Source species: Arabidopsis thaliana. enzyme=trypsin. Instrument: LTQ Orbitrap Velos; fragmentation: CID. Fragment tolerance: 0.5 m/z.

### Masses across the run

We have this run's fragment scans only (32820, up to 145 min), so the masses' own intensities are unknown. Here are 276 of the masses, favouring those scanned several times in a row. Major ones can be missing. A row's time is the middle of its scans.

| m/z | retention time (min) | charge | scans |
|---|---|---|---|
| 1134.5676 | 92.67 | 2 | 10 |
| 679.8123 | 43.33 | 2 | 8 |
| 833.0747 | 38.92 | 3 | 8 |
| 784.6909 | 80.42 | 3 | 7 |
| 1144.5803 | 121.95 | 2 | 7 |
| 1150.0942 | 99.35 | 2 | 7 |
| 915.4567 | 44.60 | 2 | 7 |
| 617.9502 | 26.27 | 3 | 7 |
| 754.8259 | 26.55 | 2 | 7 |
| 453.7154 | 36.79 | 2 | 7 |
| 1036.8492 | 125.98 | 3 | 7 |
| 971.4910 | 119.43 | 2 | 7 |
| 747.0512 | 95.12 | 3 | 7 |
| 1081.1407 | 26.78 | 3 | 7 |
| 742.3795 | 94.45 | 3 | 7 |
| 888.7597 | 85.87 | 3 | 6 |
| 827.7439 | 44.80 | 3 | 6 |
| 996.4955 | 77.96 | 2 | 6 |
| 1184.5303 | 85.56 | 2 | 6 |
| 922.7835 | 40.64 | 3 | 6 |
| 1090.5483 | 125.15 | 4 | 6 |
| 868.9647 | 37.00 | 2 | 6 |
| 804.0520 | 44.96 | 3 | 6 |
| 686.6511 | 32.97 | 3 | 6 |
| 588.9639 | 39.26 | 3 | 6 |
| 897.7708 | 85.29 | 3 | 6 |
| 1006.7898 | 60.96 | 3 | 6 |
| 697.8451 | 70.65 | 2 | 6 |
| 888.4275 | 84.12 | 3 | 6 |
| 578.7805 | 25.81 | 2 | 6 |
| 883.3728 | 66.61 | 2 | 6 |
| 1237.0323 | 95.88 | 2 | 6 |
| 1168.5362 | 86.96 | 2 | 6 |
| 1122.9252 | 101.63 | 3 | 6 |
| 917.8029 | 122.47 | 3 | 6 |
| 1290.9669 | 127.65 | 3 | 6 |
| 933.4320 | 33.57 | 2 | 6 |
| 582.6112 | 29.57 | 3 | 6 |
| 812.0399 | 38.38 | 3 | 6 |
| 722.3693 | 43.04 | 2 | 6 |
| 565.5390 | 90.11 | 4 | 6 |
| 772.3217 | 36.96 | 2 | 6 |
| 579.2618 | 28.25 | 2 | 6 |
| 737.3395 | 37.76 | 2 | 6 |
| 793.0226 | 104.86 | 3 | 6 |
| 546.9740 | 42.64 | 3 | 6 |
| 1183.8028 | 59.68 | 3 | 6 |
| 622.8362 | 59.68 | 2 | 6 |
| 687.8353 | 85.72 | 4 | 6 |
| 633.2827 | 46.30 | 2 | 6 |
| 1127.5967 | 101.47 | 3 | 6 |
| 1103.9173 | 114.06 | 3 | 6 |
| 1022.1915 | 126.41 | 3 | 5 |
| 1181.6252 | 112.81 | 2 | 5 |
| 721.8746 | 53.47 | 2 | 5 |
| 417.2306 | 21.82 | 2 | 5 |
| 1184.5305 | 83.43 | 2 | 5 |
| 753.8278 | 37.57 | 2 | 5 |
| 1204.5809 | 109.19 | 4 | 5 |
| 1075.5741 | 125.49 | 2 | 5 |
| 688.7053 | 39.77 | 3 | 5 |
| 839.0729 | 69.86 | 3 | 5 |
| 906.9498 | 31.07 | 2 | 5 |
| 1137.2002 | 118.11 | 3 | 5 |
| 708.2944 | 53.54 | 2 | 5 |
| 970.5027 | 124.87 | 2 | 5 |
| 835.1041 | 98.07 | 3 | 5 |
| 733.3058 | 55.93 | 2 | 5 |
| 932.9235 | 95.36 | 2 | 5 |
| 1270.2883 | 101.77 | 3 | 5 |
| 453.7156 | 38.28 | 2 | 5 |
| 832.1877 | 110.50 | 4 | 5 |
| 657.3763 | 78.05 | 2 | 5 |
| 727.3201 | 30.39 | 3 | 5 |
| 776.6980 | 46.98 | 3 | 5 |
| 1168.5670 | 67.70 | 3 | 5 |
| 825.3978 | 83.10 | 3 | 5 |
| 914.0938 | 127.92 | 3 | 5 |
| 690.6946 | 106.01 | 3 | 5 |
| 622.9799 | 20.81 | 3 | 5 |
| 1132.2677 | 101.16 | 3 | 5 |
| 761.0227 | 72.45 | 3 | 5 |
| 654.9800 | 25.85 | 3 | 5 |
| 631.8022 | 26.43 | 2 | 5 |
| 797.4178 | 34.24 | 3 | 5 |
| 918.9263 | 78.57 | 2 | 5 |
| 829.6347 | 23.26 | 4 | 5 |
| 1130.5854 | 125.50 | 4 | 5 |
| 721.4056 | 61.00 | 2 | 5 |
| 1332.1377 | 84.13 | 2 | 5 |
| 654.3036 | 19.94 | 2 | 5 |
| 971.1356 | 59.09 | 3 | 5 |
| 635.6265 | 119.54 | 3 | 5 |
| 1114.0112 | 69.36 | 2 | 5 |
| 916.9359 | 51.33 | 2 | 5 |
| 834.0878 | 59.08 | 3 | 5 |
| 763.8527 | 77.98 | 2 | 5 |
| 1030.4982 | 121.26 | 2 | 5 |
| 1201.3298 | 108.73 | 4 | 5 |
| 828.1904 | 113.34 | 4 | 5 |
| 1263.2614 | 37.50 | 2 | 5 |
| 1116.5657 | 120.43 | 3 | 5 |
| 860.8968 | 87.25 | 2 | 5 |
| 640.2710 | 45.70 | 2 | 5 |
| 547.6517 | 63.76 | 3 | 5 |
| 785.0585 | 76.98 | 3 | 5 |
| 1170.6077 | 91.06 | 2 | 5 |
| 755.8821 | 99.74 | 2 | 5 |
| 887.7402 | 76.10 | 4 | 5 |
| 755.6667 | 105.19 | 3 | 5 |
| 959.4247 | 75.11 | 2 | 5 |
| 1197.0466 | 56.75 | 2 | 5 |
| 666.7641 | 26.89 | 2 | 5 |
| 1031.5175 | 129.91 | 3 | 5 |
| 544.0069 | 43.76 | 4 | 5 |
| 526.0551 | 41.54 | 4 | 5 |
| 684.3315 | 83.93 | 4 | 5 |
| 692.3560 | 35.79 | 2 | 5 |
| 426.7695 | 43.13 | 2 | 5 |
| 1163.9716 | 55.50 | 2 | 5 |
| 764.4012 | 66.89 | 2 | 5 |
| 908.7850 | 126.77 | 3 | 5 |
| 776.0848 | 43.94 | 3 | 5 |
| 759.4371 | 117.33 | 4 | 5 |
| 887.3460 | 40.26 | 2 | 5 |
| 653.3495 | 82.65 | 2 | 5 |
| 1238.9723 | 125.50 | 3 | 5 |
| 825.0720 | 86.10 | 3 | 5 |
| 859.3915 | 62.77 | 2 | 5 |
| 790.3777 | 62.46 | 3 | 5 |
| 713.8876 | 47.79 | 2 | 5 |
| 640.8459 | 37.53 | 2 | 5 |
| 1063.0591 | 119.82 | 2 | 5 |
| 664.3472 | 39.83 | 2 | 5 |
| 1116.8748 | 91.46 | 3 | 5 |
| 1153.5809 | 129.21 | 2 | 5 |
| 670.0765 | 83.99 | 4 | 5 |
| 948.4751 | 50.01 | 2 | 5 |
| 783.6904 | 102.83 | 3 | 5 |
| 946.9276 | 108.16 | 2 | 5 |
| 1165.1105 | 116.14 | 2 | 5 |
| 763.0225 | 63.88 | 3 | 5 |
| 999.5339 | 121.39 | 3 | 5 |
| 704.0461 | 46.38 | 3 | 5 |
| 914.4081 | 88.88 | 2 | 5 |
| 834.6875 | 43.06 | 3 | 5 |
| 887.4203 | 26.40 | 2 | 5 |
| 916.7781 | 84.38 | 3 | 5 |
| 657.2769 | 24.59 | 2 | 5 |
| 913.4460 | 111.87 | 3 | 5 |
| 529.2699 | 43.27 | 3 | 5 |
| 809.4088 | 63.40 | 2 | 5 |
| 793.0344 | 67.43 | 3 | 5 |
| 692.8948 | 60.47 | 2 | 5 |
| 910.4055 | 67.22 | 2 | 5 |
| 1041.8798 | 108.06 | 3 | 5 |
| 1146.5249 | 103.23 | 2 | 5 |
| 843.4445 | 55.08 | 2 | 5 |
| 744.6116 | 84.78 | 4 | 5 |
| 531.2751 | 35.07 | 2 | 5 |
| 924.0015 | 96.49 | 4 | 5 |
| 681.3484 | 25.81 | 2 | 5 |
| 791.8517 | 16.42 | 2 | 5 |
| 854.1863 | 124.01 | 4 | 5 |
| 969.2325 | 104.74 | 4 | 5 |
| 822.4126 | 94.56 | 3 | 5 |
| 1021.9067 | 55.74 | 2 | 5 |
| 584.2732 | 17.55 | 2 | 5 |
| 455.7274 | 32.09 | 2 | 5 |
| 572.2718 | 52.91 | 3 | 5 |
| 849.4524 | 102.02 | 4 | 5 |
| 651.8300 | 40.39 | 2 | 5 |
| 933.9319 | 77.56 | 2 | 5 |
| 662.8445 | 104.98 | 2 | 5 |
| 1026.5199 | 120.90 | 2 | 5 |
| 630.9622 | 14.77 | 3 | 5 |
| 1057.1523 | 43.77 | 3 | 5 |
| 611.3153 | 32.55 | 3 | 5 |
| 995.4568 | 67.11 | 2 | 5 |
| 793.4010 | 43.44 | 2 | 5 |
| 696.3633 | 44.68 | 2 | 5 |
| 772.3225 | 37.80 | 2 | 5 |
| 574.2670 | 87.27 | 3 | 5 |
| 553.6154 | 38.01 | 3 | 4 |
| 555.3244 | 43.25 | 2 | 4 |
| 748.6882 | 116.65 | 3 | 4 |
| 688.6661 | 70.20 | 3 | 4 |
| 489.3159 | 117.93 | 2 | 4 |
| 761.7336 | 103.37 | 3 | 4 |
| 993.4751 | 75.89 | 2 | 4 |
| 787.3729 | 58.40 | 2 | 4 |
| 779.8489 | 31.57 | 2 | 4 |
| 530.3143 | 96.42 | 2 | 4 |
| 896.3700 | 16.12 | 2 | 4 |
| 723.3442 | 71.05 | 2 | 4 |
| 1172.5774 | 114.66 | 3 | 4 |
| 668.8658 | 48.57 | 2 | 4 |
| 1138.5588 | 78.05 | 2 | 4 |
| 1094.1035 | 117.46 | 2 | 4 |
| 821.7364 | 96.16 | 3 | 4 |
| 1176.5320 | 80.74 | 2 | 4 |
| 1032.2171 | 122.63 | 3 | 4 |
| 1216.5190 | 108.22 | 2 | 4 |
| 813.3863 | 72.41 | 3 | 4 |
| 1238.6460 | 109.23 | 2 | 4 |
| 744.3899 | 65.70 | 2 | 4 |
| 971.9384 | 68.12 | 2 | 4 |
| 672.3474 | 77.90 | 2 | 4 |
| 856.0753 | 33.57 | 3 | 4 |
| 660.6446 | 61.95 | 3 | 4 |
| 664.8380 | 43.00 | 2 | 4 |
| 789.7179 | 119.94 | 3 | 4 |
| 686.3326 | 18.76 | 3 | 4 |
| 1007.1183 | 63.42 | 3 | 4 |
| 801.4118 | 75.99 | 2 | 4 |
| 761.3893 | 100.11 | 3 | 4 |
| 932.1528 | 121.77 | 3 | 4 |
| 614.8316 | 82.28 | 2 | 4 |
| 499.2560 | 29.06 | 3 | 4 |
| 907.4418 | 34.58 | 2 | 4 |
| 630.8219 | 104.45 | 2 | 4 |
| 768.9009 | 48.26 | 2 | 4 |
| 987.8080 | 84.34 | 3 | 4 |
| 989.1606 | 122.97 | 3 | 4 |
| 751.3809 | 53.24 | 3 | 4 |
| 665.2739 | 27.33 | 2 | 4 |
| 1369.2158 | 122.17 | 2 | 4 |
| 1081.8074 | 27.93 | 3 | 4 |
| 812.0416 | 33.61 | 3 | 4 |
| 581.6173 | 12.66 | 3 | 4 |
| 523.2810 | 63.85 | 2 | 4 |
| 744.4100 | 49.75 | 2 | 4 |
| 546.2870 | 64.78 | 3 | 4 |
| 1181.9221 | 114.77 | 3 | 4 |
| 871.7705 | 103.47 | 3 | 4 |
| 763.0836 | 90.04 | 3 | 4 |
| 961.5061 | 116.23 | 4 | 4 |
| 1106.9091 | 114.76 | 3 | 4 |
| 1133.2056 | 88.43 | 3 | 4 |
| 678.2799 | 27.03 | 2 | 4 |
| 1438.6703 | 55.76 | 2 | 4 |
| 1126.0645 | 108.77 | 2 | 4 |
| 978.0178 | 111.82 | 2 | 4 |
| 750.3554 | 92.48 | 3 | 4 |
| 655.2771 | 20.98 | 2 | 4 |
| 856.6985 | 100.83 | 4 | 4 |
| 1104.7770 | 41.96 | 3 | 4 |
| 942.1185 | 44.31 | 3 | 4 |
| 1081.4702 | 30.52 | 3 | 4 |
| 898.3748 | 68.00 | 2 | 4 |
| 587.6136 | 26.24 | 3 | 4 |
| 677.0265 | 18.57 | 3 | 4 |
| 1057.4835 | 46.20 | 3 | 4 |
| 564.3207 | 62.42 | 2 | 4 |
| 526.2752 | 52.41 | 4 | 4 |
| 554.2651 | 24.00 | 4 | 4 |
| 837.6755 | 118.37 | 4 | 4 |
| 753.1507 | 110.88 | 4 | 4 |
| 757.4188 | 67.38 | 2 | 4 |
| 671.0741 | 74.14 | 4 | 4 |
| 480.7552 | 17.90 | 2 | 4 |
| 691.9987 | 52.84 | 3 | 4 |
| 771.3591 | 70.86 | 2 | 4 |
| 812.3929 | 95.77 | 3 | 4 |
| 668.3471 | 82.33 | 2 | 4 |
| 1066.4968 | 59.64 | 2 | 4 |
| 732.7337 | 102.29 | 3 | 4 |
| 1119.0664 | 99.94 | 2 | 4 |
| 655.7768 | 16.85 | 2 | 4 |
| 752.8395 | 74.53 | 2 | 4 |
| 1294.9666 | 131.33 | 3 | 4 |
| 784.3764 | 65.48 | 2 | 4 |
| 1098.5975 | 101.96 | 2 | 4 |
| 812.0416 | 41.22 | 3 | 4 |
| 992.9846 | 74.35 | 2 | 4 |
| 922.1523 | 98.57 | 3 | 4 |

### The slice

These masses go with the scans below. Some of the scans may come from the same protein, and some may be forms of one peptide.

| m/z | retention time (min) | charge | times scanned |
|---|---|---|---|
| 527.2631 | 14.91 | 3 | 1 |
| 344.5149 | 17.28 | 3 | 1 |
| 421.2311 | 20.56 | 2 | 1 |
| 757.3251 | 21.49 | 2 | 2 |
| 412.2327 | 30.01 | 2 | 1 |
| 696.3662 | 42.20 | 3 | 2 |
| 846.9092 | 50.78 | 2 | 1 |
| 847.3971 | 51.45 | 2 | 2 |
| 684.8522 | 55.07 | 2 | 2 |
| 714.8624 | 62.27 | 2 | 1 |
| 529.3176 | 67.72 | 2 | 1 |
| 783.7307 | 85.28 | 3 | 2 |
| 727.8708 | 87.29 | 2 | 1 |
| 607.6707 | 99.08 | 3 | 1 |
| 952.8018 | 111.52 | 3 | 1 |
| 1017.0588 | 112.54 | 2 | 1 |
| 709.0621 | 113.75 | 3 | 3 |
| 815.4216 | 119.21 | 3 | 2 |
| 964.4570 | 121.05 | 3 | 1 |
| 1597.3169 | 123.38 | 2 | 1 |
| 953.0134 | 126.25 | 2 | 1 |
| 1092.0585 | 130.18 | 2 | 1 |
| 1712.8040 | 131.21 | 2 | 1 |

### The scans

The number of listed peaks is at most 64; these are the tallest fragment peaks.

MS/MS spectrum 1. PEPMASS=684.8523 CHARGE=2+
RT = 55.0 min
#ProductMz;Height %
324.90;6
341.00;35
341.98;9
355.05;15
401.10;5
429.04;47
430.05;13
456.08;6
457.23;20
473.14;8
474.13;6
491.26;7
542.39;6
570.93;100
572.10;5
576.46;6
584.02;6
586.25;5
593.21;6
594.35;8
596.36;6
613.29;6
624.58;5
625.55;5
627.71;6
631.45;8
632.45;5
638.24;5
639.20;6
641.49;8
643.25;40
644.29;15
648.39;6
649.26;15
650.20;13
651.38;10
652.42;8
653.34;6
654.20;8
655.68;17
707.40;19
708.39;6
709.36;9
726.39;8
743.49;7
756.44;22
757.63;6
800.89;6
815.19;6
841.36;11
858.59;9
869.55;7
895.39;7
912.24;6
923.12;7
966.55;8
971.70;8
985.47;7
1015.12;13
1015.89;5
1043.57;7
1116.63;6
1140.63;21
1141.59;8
Sequence: NNPC(pam)LIGEPGVGK
Chance of being right: 75%
Other contenders: something else (prob. 25%)
From: Chaperone protein ClpC1, chloroplastic (CLPC1, Q9FI56) (or a close relative), if the peptide is right
Ions assigned: 570.93 y11^2+ | 643.25 y7 | 756.44 y8 | 1140.63 y11 | 457.23 y5 | 644.29 y7 M+1 | 709.36 b6-NH3 | 1141.59 y11 M+1 | 726.39 b6 | 869.55 y9 | 895.39 b8-NH3 | 1043.57 y10 | 757.63 y8 M+1 | 596.36 b5-NH3 | 613.29 b5 | 586.25 y6

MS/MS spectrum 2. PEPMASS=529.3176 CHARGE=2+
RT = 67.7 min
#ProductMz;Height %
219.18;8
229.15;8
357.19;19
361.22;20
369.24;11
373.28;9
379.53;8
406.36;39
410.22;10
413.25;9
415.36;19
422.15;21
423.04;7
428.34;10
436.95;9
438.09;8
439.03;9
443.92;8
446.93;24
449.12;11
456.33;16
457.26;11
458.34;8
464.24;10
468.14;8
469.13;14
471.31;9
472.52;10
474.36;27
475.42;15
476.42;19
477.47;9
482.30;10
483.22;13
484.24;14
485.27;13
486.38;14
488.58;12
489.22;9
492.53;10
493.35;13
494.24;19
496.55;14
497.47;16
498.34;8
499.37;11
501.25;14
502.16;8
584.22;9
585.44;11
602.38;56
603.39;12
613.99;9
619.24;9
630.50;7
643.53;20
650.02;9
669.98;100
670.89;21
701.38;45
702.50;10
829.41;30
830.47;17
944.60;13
Sequence: LDQVQLTLK
Chance of being right: 99%
From: Dihydroorotate dehydrogenase (AN1_LOCUS16978, A0A654FL09)
Ions assigned: 602.38 y5 | 701.38 y6 | 406.36 y7-H2O^2+ | 829.41 y7 | 474.36 y4 | 361.22 y3 | 415.36 y7^2+ | 357.19 b3 | 830.47 y7 M+1 | 456.33 b4 or y4-H2O | 944.60 y8 | 603.39 y5 M+1 | 702.50 y6 M+1 | 584.22 b5 | 229.15 b2

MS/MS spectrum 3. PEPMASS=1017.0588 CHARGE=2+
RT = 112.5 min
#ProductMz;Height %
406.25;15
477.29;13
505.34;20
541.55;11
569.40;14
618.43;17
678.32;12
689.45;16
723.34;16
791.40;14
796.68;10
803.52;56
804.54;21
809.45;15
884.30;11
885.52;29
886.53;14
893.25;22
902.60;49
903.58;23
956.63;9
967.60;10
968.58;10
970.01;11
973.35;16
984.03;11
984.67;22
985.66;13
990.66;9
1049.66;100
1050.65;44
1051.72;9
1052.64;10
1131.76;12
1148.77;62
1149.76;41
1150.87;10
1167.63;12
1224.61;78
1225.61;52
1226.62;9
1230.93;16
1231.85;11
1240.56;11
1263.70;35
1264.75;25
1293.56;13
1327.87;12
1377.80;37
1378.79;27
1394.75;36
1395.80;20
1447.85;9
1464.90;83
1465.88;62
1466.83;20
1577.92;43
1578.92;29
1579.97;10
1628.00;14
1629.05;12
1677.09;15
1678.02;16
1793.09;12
Sequence: KLDVLSNDVFVNALVSSGR
Chance of being right: 99%
From: Fructose-1,6-bisphosphatase, cytosolic (CYFBP, Q9MA79)
Ions assigned: 1049.66 y10 | 1464.90 y14 | 1148.77 y11 | 1465.88 y14 M+1 | 803.52 y8 | 902.60 y9 | 1050.65 y10 M+1 | 1577.92 y15 | 1149.76 y11 M+1 | 1377.80 y13 | 1263.70 y12 | 1578.92 y15 M+1 | 885.52 b8 | 1378.79 y13 M+1 | 1264.75 y12 M+1 | 903.58 y9 M+1 | 984.67 b9 | 804.54 y8 M+1 | 505.34 y5 | 618.43 y6 | 1678.02 y16 M+1 | 689.45 y7 | 406.25 y4 | 1677.09 y16 | 1628.00 b15 | 886.53 b8 M+1 | 569.40 b5 | 985.66 b9 M+1 | 1327.87 b12-NH3 | 1629.05 b15 M+1 | 1131.76 b10 | 541.55 a5 | 967.60 b9-NH3 | 956.63 a9

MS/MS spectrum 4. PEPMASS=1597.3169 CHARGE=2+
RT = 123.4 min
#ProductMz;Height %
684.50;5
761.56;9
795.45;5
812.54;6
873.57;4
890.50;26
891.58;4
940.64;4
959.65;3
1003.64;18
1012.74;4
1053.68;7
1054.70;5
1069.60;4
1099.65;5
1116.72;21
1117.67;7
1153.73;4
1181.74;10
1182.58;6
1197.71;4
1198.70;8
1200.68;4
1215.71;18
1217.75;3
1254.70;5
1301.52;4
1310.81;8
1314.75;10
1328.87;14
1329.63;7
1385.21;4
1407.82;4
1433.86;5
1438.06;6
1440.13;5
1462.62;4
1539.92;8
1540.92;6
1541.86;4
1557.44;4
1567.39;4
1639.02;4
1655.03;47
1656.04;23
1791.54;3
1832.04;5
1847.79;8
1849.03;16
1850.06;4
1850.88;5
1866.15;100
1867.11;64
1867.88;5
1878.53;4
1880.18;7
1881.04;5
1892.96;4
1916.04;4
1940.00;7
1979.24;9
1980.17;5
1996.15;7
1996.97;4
Sequence: IQAIQEELQQFPNPNEVVLLESNEQQR
Chance of being right: 99%
From: ATP synthase protein MI25 (ATP4, Q04613)
Ions assigned: 1866.15 y16 | 1867.11 y16 M+1 | 1655.03 y14 | 890.50 y7 | 1656.04 y14 M+1 | 1116.72 y9 | 1215.71 y10 | 1003.64 y8 | 1849.03 y16-NH3 | 1328.87 b11 | 1314.75 y11 | 1181.74 b10 | 1979.24 b17 | 761.56 y6 | 1310.81 b11-H2O | 1198.70 y10-NH3 | 1880.18 b16 | 1996.15 y17-NH3 | 1053.68 b9 | 1117.67 y9 M+1 | 1182.58 b10 M+1 | 812.54 b7 | 795.45 b7-NH3 | 1980.17 b17 M+1 | 1054.70 b9 M+1 | 1881.04 b16 M+1 | 1099.65 y9-NH3 | 1850.06 y16-NH3 M+1 | 873.57 y7-NH3 | 891.58 y7 M+1 | 1197.71 y10-H2O | 1407.82 b12-H2O | 1153.73 a10 | 1996.97 y17-NH3 M+1

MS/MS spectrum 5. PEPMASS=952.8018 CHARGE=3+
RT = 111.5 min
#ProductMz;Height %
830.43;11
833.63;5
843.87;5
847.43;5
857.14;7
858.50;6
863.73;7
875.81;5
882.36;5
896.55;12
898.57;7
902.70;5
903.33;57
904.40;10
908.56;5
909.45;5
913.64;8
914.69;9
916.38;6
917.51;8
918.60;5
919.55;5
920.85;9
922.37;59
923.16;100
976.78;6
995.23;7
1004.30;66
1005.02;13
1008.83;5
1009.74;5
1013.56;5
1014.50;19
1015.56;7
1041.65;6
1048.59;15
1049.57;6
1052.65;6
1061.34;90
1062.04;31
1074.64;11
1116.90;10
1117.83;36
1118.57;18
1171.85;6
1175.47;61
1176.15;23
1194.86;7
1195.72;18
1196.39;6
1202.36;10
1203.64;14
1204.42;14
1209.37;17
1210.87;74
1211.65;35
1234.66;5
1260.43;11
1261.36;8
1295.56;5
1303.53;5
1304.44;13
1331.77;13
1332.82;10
Sequence: SYSVADLNYPSFAVNVDGVGAYKYTR
Chance of being right: 90%
From: Subtilisin-like protease SBT1.7 (SBT1.7, O65351)
Ions assigned: 1061.34 y19^2+ | 1210.87 y22^2+ | 1004.30 y18^2+ | 1175.47 y21^2+ | 922.37 y17^2+ or b17^2+ | 1117.83 y20^2+ | 1014.50 y9 | 830.43 y15^2+ | 1260.43 y23^2+ | 1015.56 y9 M+1 | 858.50 y7 | 1013.56 b9

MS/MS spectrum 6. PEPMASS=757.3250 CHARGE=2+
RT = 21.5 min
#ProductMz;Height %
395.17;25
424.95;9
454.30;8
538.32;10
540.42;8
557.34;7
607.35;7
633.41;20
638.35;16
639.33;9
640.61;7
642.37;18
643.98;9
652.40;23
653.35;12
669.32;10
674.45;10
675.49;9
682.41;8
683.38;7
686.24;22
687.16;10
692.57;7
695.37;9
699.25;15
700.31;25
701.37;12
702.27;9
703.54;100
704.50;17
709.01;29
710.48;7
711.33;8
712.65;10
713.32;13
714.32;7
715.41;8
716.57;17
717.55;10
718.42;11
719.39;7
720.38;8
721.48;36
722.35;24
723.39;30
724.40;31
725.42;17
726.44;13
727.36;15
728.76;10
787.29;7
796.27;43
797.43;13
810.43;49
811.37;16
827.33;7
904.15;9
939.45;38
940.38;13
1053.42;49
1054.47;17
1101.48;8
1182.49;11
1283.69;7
Sequence: ETTENESANE(me)GYR
Chance of being right: 70%
Other contenders: ETTENE(me)SANEGYR (prob. 15%)
The site of the modification is ambiguous.
From: Photosystem II protein D1 (psbA, P83755)
Ions assigned, taking the likeliest candidate: 810.43 y7 | 1053.42 y9 | 939.45 y8 | 723.39 y6 | 395.17 y3 | 652.40 y5 | 686.24 b6-H2O | 642.37 y11^2+ | 1054.47 y9 M+1 | 811.37 y7 M+1 | 940.38 y8 M+1 | 653.35 y5 M+1 | 1182.49 y10 | 538.32 y4 | 687.16 b6-H2O M+1 | 1101.48 b10-H2O | 1283.69 y11 | 557.34 b5-H2O

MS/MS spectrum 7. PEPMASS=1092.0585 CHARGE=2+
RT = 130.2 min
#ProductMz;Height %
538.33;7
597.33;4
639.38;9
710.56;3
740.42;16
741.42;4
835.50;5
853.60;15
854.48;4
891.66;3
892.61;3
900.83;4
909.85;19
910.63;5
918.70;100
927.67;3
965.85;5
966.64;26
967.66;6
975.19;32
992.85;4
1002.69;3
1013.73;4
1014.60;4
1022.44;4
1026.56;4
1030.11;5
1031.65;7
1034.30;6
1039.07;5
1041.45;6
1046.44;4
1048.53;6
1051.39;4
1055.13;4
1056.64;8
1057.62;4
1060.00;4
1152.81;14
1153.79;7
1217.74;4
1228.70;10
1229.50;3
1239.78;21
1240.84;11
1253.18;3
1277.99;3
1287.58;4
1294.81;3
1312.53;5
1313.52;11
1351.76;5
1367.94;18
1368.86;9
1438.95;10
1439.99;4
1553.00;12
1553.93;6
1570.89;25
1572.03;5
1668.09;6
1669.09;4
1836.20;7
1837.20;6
Sequence: FSLPADNAQSWLLTTYLDK
Chance of being right: 99%
From: Probable plastid-lipid-associated protein 2, chloroplastic (PAP2, O49629)
Ions assigned: 918.70 y16^2+ | 975.19 y17^2+ | 966.64 y8 | 1239.78 y10 | 909.85 y16-H2O^2+ | 1367.94 y11 | 740.42 y6 | 853.60 y7 | 1152.81 y9 | 1553.00 y13 | 1240.84 y10 M+1 | 1438.95 y12 | 1368.86 y11 M+1 | 639.38 y5 | 1031.65 b10 | 538.33 y4 | 1836.20 y16 | 1153.79 y9 M+1 | 1553.93 y13 M+1 | 1668.09 y14 | 1837.20 y16 M+1 | 967.66 y8 M+1 | 1013.73 b10-H2O | 741.42 y6 M+1 | 1217.74 b11 | 854.48 y7 M+1 | 1439.99 y12 M+1 | 1669.09 y14 M+1 | 927.67 b9-NH3

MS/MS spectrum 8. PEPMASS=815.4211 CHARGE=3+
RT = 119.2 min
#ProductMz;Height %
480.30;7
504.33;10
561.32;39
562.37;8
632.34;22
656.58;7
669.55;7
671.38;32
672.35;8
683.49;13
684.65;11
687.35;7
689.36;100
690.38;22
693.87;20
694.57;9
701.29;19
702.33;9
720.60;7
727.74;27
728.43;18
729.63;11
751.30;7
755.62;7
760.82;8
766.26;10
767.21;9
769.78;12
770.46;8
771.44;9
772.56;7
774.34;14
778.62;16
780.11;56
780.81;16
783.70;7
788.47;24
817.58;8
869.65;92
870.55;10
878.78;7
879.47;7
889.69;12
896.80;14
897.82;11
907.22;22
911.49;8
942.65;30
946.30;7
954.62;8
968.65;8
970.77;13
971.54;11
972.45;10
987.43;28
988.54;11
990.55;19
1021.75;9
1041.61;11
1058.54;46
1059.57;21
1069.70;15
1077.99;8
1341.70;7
Sequence: AGPSSSSLSNVAPWITTVGAGTLDR
Chance of being right: 99%
From: Subtilisin-like protease SBT1.7 (SBT1.7, O65351)
Ions assigned: 689.36 y7 | 869.65 b18-H2O^2+ | 1058.54 b12 | 561.32 y5 | 671.38 b14^2+ | 942.65 b20^2+ | 987.43 b11 | 727.74 b15^2+ | 788.47 y8 | 690.38 y7 M+1 | 907.22 b19^2+ | 632.34 y6 | 1059.57 b12 M+1 | 693.87 y13^2+ | 990.55 y10 | 778.62 b16^2+ | 774.34 b9 | 988.54 b11 M+1 | 504.33 y4 | 771.44 y8-NH3 | 1021.75 b22^2+ | 562.37 y5 M+1 | 1077.99 b23^2+ | 1341.70 b14 | 879.47 y17^2+ | 687.35 b8

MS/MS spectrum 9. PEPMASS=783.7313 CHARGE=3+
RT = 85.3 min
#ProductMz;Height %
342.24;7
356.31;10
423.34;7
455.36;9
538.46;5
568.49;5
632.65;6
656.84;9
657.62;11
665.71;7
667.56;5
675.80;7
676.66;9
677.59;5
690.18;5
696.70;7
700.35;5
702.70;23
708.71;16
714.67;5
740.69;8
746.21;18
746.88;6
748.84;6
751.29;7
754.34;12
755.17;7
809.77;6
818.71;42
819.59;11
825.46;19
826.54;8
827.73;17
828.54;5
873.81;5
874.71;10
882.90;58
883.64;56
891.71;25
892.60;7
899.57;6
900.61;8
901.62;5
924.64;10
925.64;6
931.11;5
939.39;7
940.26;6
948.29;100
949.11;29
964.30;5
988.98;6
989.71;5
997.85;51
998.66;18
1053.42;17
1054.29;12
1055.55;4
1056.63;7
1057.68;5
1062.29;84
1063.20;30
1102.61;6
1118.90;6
Sequence: not identified

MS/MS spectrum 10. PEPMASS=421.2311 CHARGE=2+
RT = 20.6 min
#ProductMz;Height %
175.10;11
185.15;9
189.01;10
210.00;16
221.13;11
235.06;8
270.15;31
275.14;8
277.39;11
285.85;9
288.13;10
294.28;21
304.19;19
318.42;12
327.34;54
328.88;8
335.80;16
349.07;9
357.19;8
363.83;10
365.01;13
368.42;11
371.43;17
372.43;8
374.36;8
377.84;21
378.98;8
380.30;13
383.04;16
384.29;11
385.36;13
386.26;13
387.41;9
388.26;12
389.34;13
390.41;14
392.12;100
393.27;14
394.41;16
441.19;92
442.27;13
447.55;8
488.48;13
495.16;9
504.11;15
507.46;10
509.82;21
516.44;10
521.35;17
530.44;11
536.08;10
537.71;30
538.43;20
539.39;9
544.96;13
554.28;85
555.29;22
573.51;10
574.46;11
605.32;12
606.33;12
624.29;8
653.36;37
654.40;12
Sequence: unassigned

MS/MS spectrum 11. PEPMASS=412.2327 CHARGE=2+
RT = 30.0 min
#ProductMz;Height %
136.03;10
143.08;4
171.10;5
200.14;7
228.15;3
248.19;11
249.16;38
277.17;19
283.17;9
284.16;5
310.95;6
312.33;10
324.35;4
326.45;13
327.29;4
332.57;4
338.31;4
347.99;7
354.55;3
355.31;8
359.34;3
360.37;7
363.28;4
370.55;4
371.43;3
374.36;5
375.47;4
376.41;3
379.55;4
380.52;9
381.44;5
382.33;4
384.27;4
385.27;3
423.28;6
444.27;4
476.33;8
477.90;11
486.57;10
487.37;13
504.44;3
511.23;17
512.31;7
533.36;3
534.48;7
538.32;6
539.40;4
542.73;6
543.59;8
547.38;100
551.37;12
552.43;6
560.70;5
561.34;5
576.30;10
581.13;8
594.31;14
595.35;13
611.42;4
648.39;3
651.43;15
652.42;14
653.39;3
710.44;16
Sequence: IYAIDTK
Chance of being right: 95%
From: Selenium-binding protein 1 (SBP1, O23264) (or a close relative)
Ions assigned: 547.38 y5 | 249.16 a2 | 277.17 b2 | 710.44 y6 | 248.19 y2 | 576.30 b5 | 136.03 Y immonium | 476.33 y4 | 363.28 y3

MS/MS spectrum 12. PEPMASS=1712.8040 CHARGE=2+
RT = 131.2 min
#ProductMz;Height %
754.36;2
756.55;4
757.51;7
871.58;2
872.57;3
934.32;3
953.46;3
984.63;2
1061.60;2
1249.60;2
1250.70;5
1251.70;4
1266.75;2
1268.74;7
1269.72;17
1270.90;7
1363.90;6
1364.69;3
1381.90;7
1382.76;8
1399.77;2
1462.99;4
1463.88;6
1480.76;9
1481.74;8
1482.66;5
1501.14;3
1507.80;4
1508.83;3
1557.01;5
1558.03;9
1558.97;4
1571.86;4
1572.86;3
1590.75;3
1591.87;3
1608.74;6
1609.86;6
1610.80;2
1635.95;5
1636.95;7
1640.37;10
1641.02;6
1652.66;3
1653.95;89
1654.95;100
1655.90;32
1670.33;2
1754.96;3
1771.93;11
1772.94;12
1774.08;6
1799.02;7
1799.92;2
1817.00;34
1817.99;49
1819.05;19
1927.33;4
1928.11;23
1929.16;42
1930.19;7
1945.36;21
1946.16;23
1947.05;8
Sequence: DIDYSSGDVC(cam)GVLVQYPGTEGEVLDYAEFVK
Chance of being right: 90%
From: Glycine dehydrogenase (decarboxylating) 1, mitochondrial (GLDP1, Q94B78)
Ions assigned: 1653.95 y15 | 1817.00 y16 | 1928.11 y17-NH3 | 1269.72 y11 | 1772.94 b16 M+1 | 1771.93 b16 | 1480.76 b14 | 1481.74 b14 M+1 | 1268.74 b12 | 1636.95 y15-NH3 | 1799.02 y16-H2O | 1270.90 y11 M+1 | 1608.74 b15 | 1609.86 b15 M+1 | 1250.70 b12-H2O | 1635.95 y15-H2O | 1557.01 y14 | 756.55 y6 | 1591.87 b15-NH3 | 1754.96 b16-NH3 | 1590.75 b15-H2O | 984.63 y8 | 871.58 y7

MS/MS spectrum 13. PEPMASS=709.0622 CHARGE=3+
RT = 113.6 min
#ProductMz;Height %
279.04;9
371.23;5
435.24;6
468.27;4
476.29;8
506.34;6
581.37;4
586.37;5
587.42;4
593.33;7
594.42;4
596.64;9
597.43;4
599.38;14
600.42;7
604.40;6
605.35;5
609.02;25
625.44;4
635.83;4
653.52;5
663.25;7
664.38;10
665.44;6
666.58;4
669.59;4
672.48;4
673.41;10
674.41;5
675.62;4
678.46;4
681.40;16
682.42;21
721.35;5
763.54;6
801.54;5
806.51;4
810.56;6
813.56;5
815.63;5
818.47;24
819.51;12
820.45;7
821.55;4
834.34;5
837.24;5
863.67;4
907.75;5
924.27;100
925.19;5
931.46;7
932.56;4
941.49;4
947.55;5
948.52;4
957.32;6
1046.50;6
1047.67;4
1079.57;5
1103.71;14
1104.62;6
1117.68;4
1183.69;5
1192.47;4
Sequence: VIVAIENPQDIIVQSARPY
Chance of being right: 99%
From: Small ribosomal subunit protein uS2z (RPSaA, Q08682)
Ions assigned: 924.27 b17^2+ | 818.47 b8-H2O | 279.04 y2 | 596.64 b11^2+ | 593.33 y5 | 506.34 y4 | 810.56 b15^2+ | 435.24 y3 | 815.63 y14^2+ | 721.35 y6 | 653.52 b12^2+ | 1079.57 b10 | 581.37 y10^2+ | 625.44 b6

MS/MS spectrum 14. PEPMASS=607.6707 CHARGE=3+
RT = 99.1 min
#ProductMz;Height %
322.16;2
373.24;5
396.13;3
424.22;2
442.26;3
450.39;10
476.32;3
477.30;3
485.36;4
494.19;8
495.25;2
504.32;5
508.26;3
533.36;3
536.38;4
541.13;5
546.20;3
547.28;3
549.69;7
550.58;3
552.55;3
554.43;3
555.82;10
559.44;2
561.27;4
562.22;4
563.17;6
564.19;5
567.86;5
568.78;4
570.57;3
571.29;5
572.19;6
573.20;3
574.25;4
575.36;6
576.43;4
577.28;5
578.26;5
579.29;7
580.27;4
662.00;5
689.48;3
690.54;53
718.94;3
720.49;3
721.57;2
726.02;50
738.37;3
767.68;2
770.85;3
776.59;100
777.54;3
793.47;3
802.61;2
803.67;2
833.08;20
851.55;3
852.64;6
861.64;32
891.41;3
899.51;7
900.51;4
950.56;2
Sequence: VGITAGLC(cam)VVIEHVPEK
Chance of being right: 99%
From: Allene oxide cyclase 2, chloroplastic (AOC2, Q9LS02) (or a close relative)
Ions assigned: 776.59 y14^2+ | 690.54 y12^2+ | 726.02 y13^2+ | 861.64 y16^2+ | 833.08 y15^2+ | 555.82 y15^3+ | 373.24 y3 | 738.37 y6 | 851.55 y7 | 442.26 b5 | 950.56 y8

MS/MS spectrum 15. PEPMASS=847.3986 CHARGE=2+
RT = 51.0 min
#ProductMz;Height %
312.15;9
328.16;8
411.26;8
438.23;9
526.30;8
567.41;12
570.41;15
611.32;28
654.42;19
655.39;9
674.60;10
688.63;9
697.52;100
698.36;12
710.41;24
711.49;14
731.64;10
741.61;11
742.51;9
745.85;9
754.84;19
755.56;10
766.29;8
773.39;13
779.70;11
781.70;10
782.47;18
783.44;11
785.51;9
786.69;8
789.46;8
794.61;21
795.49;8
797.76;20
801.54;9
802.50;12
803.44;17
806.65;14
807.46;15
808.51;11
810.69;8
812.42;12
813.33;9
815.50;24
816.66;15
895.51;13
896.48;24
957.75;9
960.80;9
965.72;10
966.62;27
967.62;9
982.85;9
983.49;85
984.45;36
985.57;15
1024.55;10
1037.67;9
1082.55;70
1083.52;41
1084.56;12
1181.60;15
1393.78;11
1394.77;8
Sequence: LADPDVVSNQSEYQK isolated at M+1
Chance of being right: 70%
Other contenders: something else (prob. 30%)
From: Peptide chain release factor APG3, chloroplastic (APG3, Q8RX79), if the peptide is right
Ions assigned: 697.52 y12^2+ | 983.49 y8 | 1082.55 y9 | 1083.52 y9 M+1 | 984.45 y8 M+1 | 611.32 b6 | 710.41 b7 | 896.48 y7 | 654.42 y5 | 782.47 y6 | 1181.60 y10 | 711.49 b7 M+1 | 567.41 y4 | 1393.78 y12 | 783.44 y6 M+1 | 438.23 y3 | 655.39 y5 M+1 | 1394.77 y12 M+1

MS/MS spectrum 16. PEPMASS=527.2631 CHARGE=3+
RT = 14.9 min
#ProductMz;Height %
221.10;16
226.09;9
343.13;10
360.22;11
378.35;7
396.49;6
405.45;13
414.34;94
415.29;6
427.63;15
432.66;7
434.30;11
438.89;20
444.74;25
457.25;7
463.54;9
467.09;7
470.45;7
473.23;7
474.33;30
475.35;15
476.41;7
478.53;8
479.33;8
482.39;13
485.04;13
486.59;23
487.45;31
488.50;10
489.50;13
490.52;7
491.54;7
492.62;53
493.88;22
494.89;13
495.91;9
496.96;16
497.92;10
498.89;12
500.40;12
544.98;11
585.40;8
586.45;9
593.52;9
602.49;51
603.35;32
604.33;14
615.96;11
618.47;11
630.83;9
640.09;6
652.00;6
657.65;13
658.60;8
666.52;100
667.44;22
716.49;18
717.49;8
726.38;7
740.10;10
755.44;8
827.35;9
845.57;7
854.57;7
Sequence: TFKDDKELENGQR
Chance of being right: 99%
From: Toll/interleukin-1 receptor-like protein (TIR, Q9SSN3)
Ions assigned: 666.52 y11^2+ | 414.34 y7-H2O^2+ | 602.49 y10^2+ | 487.45 y8^2+ | 474.33 y4 | 493.88 y12^3+ | 716.49 y6 | 489.50 b8^2+ | 360.22 y3 | 544.98 y9^2+ or b9-H2O^2+ | 740.10 y12^2+ | 717.49 y6 M+1 | 585.40 y5-H2O | 457.25 y4-NH3 | 432.66 b7^2+ | 845.57 y7

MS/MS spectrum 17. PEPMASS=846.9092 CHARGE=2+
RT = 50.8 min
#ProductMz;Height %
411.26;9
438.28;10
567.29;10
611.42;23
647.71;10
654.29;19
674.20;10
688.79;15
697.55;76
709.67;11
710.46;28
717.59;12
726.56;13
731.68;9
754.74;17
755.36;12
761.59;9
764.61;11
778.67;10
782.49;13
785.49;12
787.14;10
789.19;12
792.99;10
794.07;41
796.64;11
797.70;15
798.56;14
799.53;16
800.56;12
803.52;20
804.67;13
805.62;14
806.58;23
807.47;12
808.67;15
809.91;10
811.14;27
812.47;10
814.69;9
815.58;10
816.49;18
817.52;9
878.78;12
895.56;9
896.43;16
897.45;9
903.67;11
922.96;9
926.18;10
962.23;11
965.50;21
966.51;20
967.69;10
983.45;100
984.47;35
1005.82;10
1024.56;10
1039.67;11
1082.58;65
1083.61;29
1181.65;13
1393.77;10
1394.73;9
Sequence: LADPDVVSNQSEYQK
Chance of being right: 99%
From: Peptide chain release factor APG3, chloroplastic (APG3, Q8RX79)
Ions assigned: 983.45 y8 | 697.55 y12^2+ | 1082.58 y9 | 984.47 y8 M+1 | 1083.61 y9 M+1 | 710.46 b7 | 611.42 b6 | 965.50 y8-H2O | 654.29 y5 | 896.43 y7 | 782.49 y6 | 1181.65 y10 | 1039.67 b10 | 567.29 y4 | 1393.77 y12 | 438.28 y3 | 1394.73 y12 M+1 | 897.45 y7 M+1

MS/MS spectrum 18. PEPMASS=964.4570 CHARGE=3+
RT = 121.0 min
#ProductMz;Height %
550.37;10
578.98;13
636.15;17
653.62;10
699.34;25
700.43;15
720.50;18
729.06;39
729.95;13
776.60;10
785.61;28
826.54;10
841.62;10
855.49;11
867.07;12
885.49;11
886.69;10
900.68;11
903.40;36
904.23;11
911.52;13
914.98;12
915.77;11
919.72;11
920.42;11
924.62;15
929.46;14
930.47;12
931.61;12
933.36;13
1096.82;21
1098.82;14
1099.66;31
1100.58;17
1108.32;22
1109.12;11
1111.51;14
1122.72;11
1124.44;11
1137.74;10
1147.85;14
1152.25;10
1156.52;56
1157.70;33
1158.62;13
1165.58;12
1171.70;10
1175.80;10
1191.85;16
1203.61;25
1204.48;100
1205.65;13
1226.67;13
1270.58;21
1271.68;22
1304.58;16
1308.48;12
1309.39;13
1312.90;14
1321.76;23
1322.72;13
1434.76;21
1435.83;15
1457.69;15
Sequence: TFNEALDTTQTVIWN(deam)GPM(ox)GVFEFEK
Chance of being right: 55%
Other contenders: TFN(deam)EALDTTQTVIWNGPM(ox)GVFEFEK (prob. 10%); TFNEALDTTQ(deam)TVIWNGPM(ox)GVFEFEK (prob. 10%); something else (prob. 25%)
The site of the modification is ambiguous.
From: Phosphoglycerate kinase 2, chloroplastic (At1g56190, P50318), if the peptide is right
Ions assigned, taking the likeliest candidate: 1204.48 b11-H2O | 1156.52 y10 | 729.06 y12^2+ | 1157.70 y10 M+1 | 1099.66 y9 | 699.34 y5 | 1321.76 b12 | 1271.68 y11 | 1434.76 b13 | 1100.58 y9 M+1 | 1435.83 b13 M+1 | 1457.69 y12 | 700.43 y5 M+1 | 578.98 y10^2+ | 1322.72 b12 M+1 | 1205.65 b11-H2O M+1 | 855.49 y7

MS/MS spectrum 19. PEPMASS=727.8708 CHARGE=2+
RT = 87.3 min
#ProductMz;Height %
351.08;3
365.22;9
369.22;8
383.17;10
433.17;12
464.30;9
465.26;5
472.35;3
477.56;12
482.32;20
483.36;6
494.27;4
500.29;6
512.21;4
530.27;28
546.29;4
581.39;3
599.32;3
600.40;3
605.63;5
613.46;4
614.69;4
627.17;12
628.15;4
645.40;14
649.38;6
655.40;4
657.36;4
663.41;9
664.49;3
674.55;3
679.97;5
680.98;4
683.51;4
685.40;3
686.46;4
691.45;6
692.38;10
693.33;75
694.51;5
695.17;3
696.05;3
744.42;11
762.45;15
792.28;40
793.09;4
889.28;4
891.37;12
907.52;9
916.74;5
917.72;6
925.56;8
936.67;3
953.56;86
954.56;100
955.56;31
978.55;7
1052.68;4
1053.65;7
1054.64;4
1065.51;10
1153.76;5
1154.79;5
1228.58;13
Sequence: ILYSSVVYPHNY
Chance of being right: 99%
From: Soluble inorganic pyrophosphatase 5 (PPA5, O82597) (or a close relative)
Ions assigned: 693.33 y5 | 792.28 y6 | 530.27 y4 | 762.45 b7 | 645.40 b6-H2O | 1228.58 y10 | 891.37 y7 | 433.17 y3 | 744.42 b7-H2O | 1065.51 y9 | 663.41 b6 | 907.52 b8-H2O | 925.56 b8 | 978.55 y8 | 694.51 y5 M+1 | 793.09 y6 M+1 | 512.21 y4-H2O | 546.29 b5-H2O | 664.49 b6 M+1

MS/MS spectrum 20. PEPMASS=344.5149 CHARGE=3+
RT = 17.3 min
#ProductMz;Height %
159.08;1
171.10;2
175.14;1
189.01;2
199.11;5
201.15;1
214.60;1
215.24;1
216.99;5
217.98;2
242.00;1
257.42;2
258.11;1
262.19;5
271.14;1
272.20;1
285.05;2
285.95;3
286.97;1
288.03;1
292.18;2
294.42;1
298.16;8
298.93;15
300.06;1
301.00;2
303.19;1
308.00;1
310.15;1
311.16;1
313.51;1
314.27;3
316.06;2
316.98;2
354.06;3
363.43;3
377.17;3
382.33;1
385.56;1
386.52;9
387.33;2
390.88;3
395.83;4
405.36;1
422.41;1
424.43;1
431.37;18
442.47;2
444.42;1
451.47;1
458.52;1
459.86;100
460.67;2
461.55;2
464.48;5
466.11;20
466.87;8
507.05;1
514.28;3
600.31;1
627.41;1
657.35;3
Sequence: IGAYIHDSR
Chance of being right: 99%
From: Polyprotein of EF-Ts, chloroplastic (PETs, Q9SZD6)
Ions assigned: 459.86 y8^2+ | 431.37 y7^2+ | 262.19 y2 | 395.83 y6^2+ | 514.28 y4 | 314.27 y5^2+ | 377.17 y3 | 171.10 b2

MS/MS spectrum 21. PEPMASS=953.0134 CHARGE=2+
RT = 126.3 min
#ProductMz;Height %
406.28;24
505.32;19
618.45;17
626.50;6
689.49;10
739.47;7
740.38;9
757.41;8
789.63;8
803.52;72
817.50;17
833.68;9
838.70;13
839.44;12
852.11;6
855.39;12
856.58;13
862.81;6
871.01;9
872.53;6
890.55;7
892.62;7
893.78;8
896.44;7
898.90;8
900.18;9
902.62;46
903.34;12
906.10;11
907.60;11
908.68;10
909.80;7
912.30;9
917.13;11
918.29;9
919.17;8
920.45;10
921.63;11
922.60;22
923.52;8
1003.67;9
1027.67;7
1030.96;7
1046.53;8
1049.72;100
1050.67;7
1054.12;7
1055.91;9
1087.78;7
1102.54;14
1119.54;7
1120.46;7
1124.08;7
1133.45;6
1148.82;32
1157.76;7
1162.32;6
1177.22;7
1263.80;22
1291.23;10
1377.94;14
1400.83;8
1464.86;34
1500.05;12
Relative to scan 3, this peptide measures about 128.09 Da lighter. Shared peaks include that scan's y7, y8, y9, y10, y11, y12, y13 and y14. Moved by the same mass: scan 3's b8 to 757.41 (b7 here), b9 to 856.58 (b8 here), b10 to 1003.67 (b9 here), b15 to 1500.05 (b14 here).
Sequence: LDVLSNDVFVNALVSSGR
Chance of being right: 99%
From: Fructose-1,6-bisphosphatase, cytosolic (CYFBP, Q9MA79)
Ions assigned: 1049.72 y10 | 803.52 y8 | 902.62 y9 | 1464.86 y14 | 1148.82 y11 | 406.28 y4 | 1263.80 y12 | 505.32 y5 | 618.45 y6 | 1102.54 b10 | 1377.94 y13 | 856.58 b8 | 839.44 b8-NH3 | 1500.05 b14 | 689.49 y7 | 1003.67 b9 | 740.38 b7-NH3 | 757.41 b7 | 789.63 y15^2+ | 1400.83 b13 | 739.47 b7-H2O | 1050.67 y10 M+1

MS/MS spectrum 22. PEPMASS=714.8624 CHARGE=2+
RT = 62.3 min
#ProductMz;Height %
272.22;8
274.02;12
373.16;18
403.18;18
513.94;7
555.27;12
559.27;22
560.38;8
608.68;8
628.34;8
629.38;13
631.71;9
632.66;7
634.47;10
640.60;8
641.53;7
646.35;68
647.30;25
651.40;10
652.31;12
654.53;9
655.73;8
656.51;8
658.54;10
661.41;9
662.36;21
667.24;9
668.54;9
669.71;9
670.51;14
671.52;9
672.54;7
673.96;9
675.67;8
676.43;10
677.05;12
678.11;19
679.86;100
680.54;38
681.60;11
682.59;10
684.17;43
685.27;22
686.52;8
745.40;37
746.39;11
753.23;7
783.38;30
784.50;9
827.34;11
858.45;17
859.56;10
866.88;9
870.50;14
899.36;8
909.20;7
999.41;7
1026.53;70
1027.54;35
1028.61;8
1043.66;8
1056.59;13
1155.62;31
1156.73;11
Sequence: LC(cam)EPALVSGEPTR
Chance of being right: 99%
From: Beta-galactosidase 1 (BGAL1, Q9SCW1)
Ions assigned: 1026.53 y10 | 646.35 y6 | 684.17 b6 | 745.40 y7 | 1027.54 y10 M+1 | 1155.62 y11 | 783.38 b7 | 647.30 y6 M+1 | 559.27 y5 | 685.27 b6 M+1 | 403.18 b3 | 373.16 y3 | 858.45 y8 | 870.50 b8 | 1056.59 b10 | 274.02 b2 | 1156.73 y11 M+1 | 746.39 y7 M+1 | 859.56 y8 M+1 | 658.54 y12^2+ | 784.50 b7 M+1 | 560.38 y5 M+1 | 628.34 y6-H2O | 513.94 y10^2+

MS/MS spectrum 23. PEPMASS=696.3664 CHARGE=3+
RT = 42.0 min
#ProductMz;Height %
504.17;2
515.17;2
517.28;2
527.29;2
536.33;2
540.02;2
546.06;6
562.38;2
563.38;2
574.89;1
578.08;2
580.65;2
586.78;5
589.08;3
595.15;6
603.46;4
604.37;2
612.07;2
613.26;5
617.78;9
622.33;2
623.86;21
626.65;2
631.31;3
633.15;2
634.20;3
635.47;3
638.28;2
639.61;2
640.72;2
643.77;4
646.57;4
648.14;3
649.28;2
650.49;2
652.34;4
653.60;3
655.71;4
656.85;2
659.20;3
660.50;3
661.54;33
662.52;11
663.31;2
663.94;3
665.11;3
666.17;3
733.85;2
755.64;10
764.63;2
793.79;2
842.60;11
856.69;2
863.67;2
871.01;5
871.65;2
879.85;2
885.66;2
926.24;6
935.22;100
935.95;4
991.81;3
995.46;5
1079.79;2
Sequence: VGSSSGKPTKPVVVADC(pam)GQLS
Chance of being right: 85%
Other contenders: something else (prob. 15%)
From: Peptidyl-prolyl cis-trans isomerase CYP18-3 (CYP18-3, P34790)
Ions assigned: 935.22 b19^2+ | 661.54 b20^3+ | 623.86 b19^3+ | 842.60 b17^2+ | 755.64 b16^2+ | 617.78 b19-H2O^3+ | 603.46 b7 | 604.37 b7 M+1

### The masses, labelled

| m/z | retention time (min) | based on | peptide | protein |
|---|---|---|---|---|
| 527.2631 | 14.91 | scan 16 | TFKDDKELENGQR | TIR |
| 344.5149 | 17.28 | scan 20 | IGAYIHDSR | PETs |
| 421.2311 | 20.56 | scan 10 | unassigned | - |
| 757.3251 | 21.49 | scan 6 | ETTENESANE(me)GYR (site uncertain) | psbA |
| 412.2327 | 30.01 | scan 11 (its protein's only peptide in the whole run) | IYAIDTK | SBP1 (or a close relative) (rests on one peptide) |
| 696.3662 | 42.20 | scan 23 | VGSSSGKPTKPVVVADC(pam)GQLS | CYP18-3 |
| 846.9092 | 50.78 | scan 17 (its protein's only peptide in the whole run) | LADPDVVSNQSEYQK | APG3 (rests on one peptide) |
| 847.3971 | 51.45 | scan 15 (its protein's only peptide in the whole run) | LADPDVVSNQSEYQK isolated at M+1 (uncertain) | APG3, if the peptide is right (rests on one peptide) |
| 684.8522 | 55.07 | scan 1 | NNPC(pam)LIGEPGVGK (uncertain) | CLPC1 (or a close relative), if the peptide is right |
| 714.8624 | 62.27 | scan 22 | LC(cam)EPALVSGEPTR | BGAL1 |
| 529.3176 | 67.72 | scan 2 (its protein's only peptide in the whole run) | LDQVQLTLK | Dihydroorotate dehydrogenase (A0A654FL09) (rests on one peptide) |
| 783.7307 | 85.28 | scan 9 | unassigned | - |
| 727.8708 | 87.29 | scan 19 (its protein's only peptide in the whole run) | ILYSSVVYPHNY | PPA5 (or a close relative) (rests on one peptide) |
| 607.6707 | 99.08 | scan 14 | VGITAGLC(cam)VVIEHVPEK | AOC2 (or a close relative) |
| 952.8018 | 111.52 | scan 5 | SYSVADLNYPSFAVNVDGVGAYKYTR | SBT1.7 |
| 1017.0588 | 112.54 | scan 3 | KLDVLSNDVFVNALVSSGR | CYFBP |
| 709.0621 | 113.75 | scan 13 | VIVAIENPQDIIVQSARPY | RPSaA |
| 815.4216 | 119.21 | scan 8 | AGPSSSSLSNVAPWITTVGAGTLDR | SBT1.7 |
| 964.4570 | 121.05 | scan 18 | TFNEALDTTQTVIWN(deam)GPM(ox)GVFEFEK (uncertain) | At1g56190, if the peptide is right |
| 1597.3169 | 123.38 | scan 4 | IQAIQEELQQFPNPNEVVLLESNEQQR | ATP4 |
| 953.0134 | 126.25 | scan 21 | LDVLSNDVFVNALVSSGR | CYFBP |
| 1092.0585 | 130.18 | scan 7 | FSLPADNAQSWLLTTYLDK | PAP2 |
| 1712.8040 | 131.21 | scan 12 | DIDYSSGDVC(cam)GVLVQYPGTEGEVLDYAEFVK | GLDP1 |

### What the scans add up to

- Scans 3 and 21: 2 peptides of Fructose-1,6-bisphosphatase, cytosolic (CYFBP, Q9MA79). These scans cover residues 75-93 of its 341 residues.
- Scans 5 and 8: 2 peptides of Subtilisin-like protease SBT1.7 (SBT1.7, O65351). These scans cover residues 315-339 and 652-677 of its 757 residues.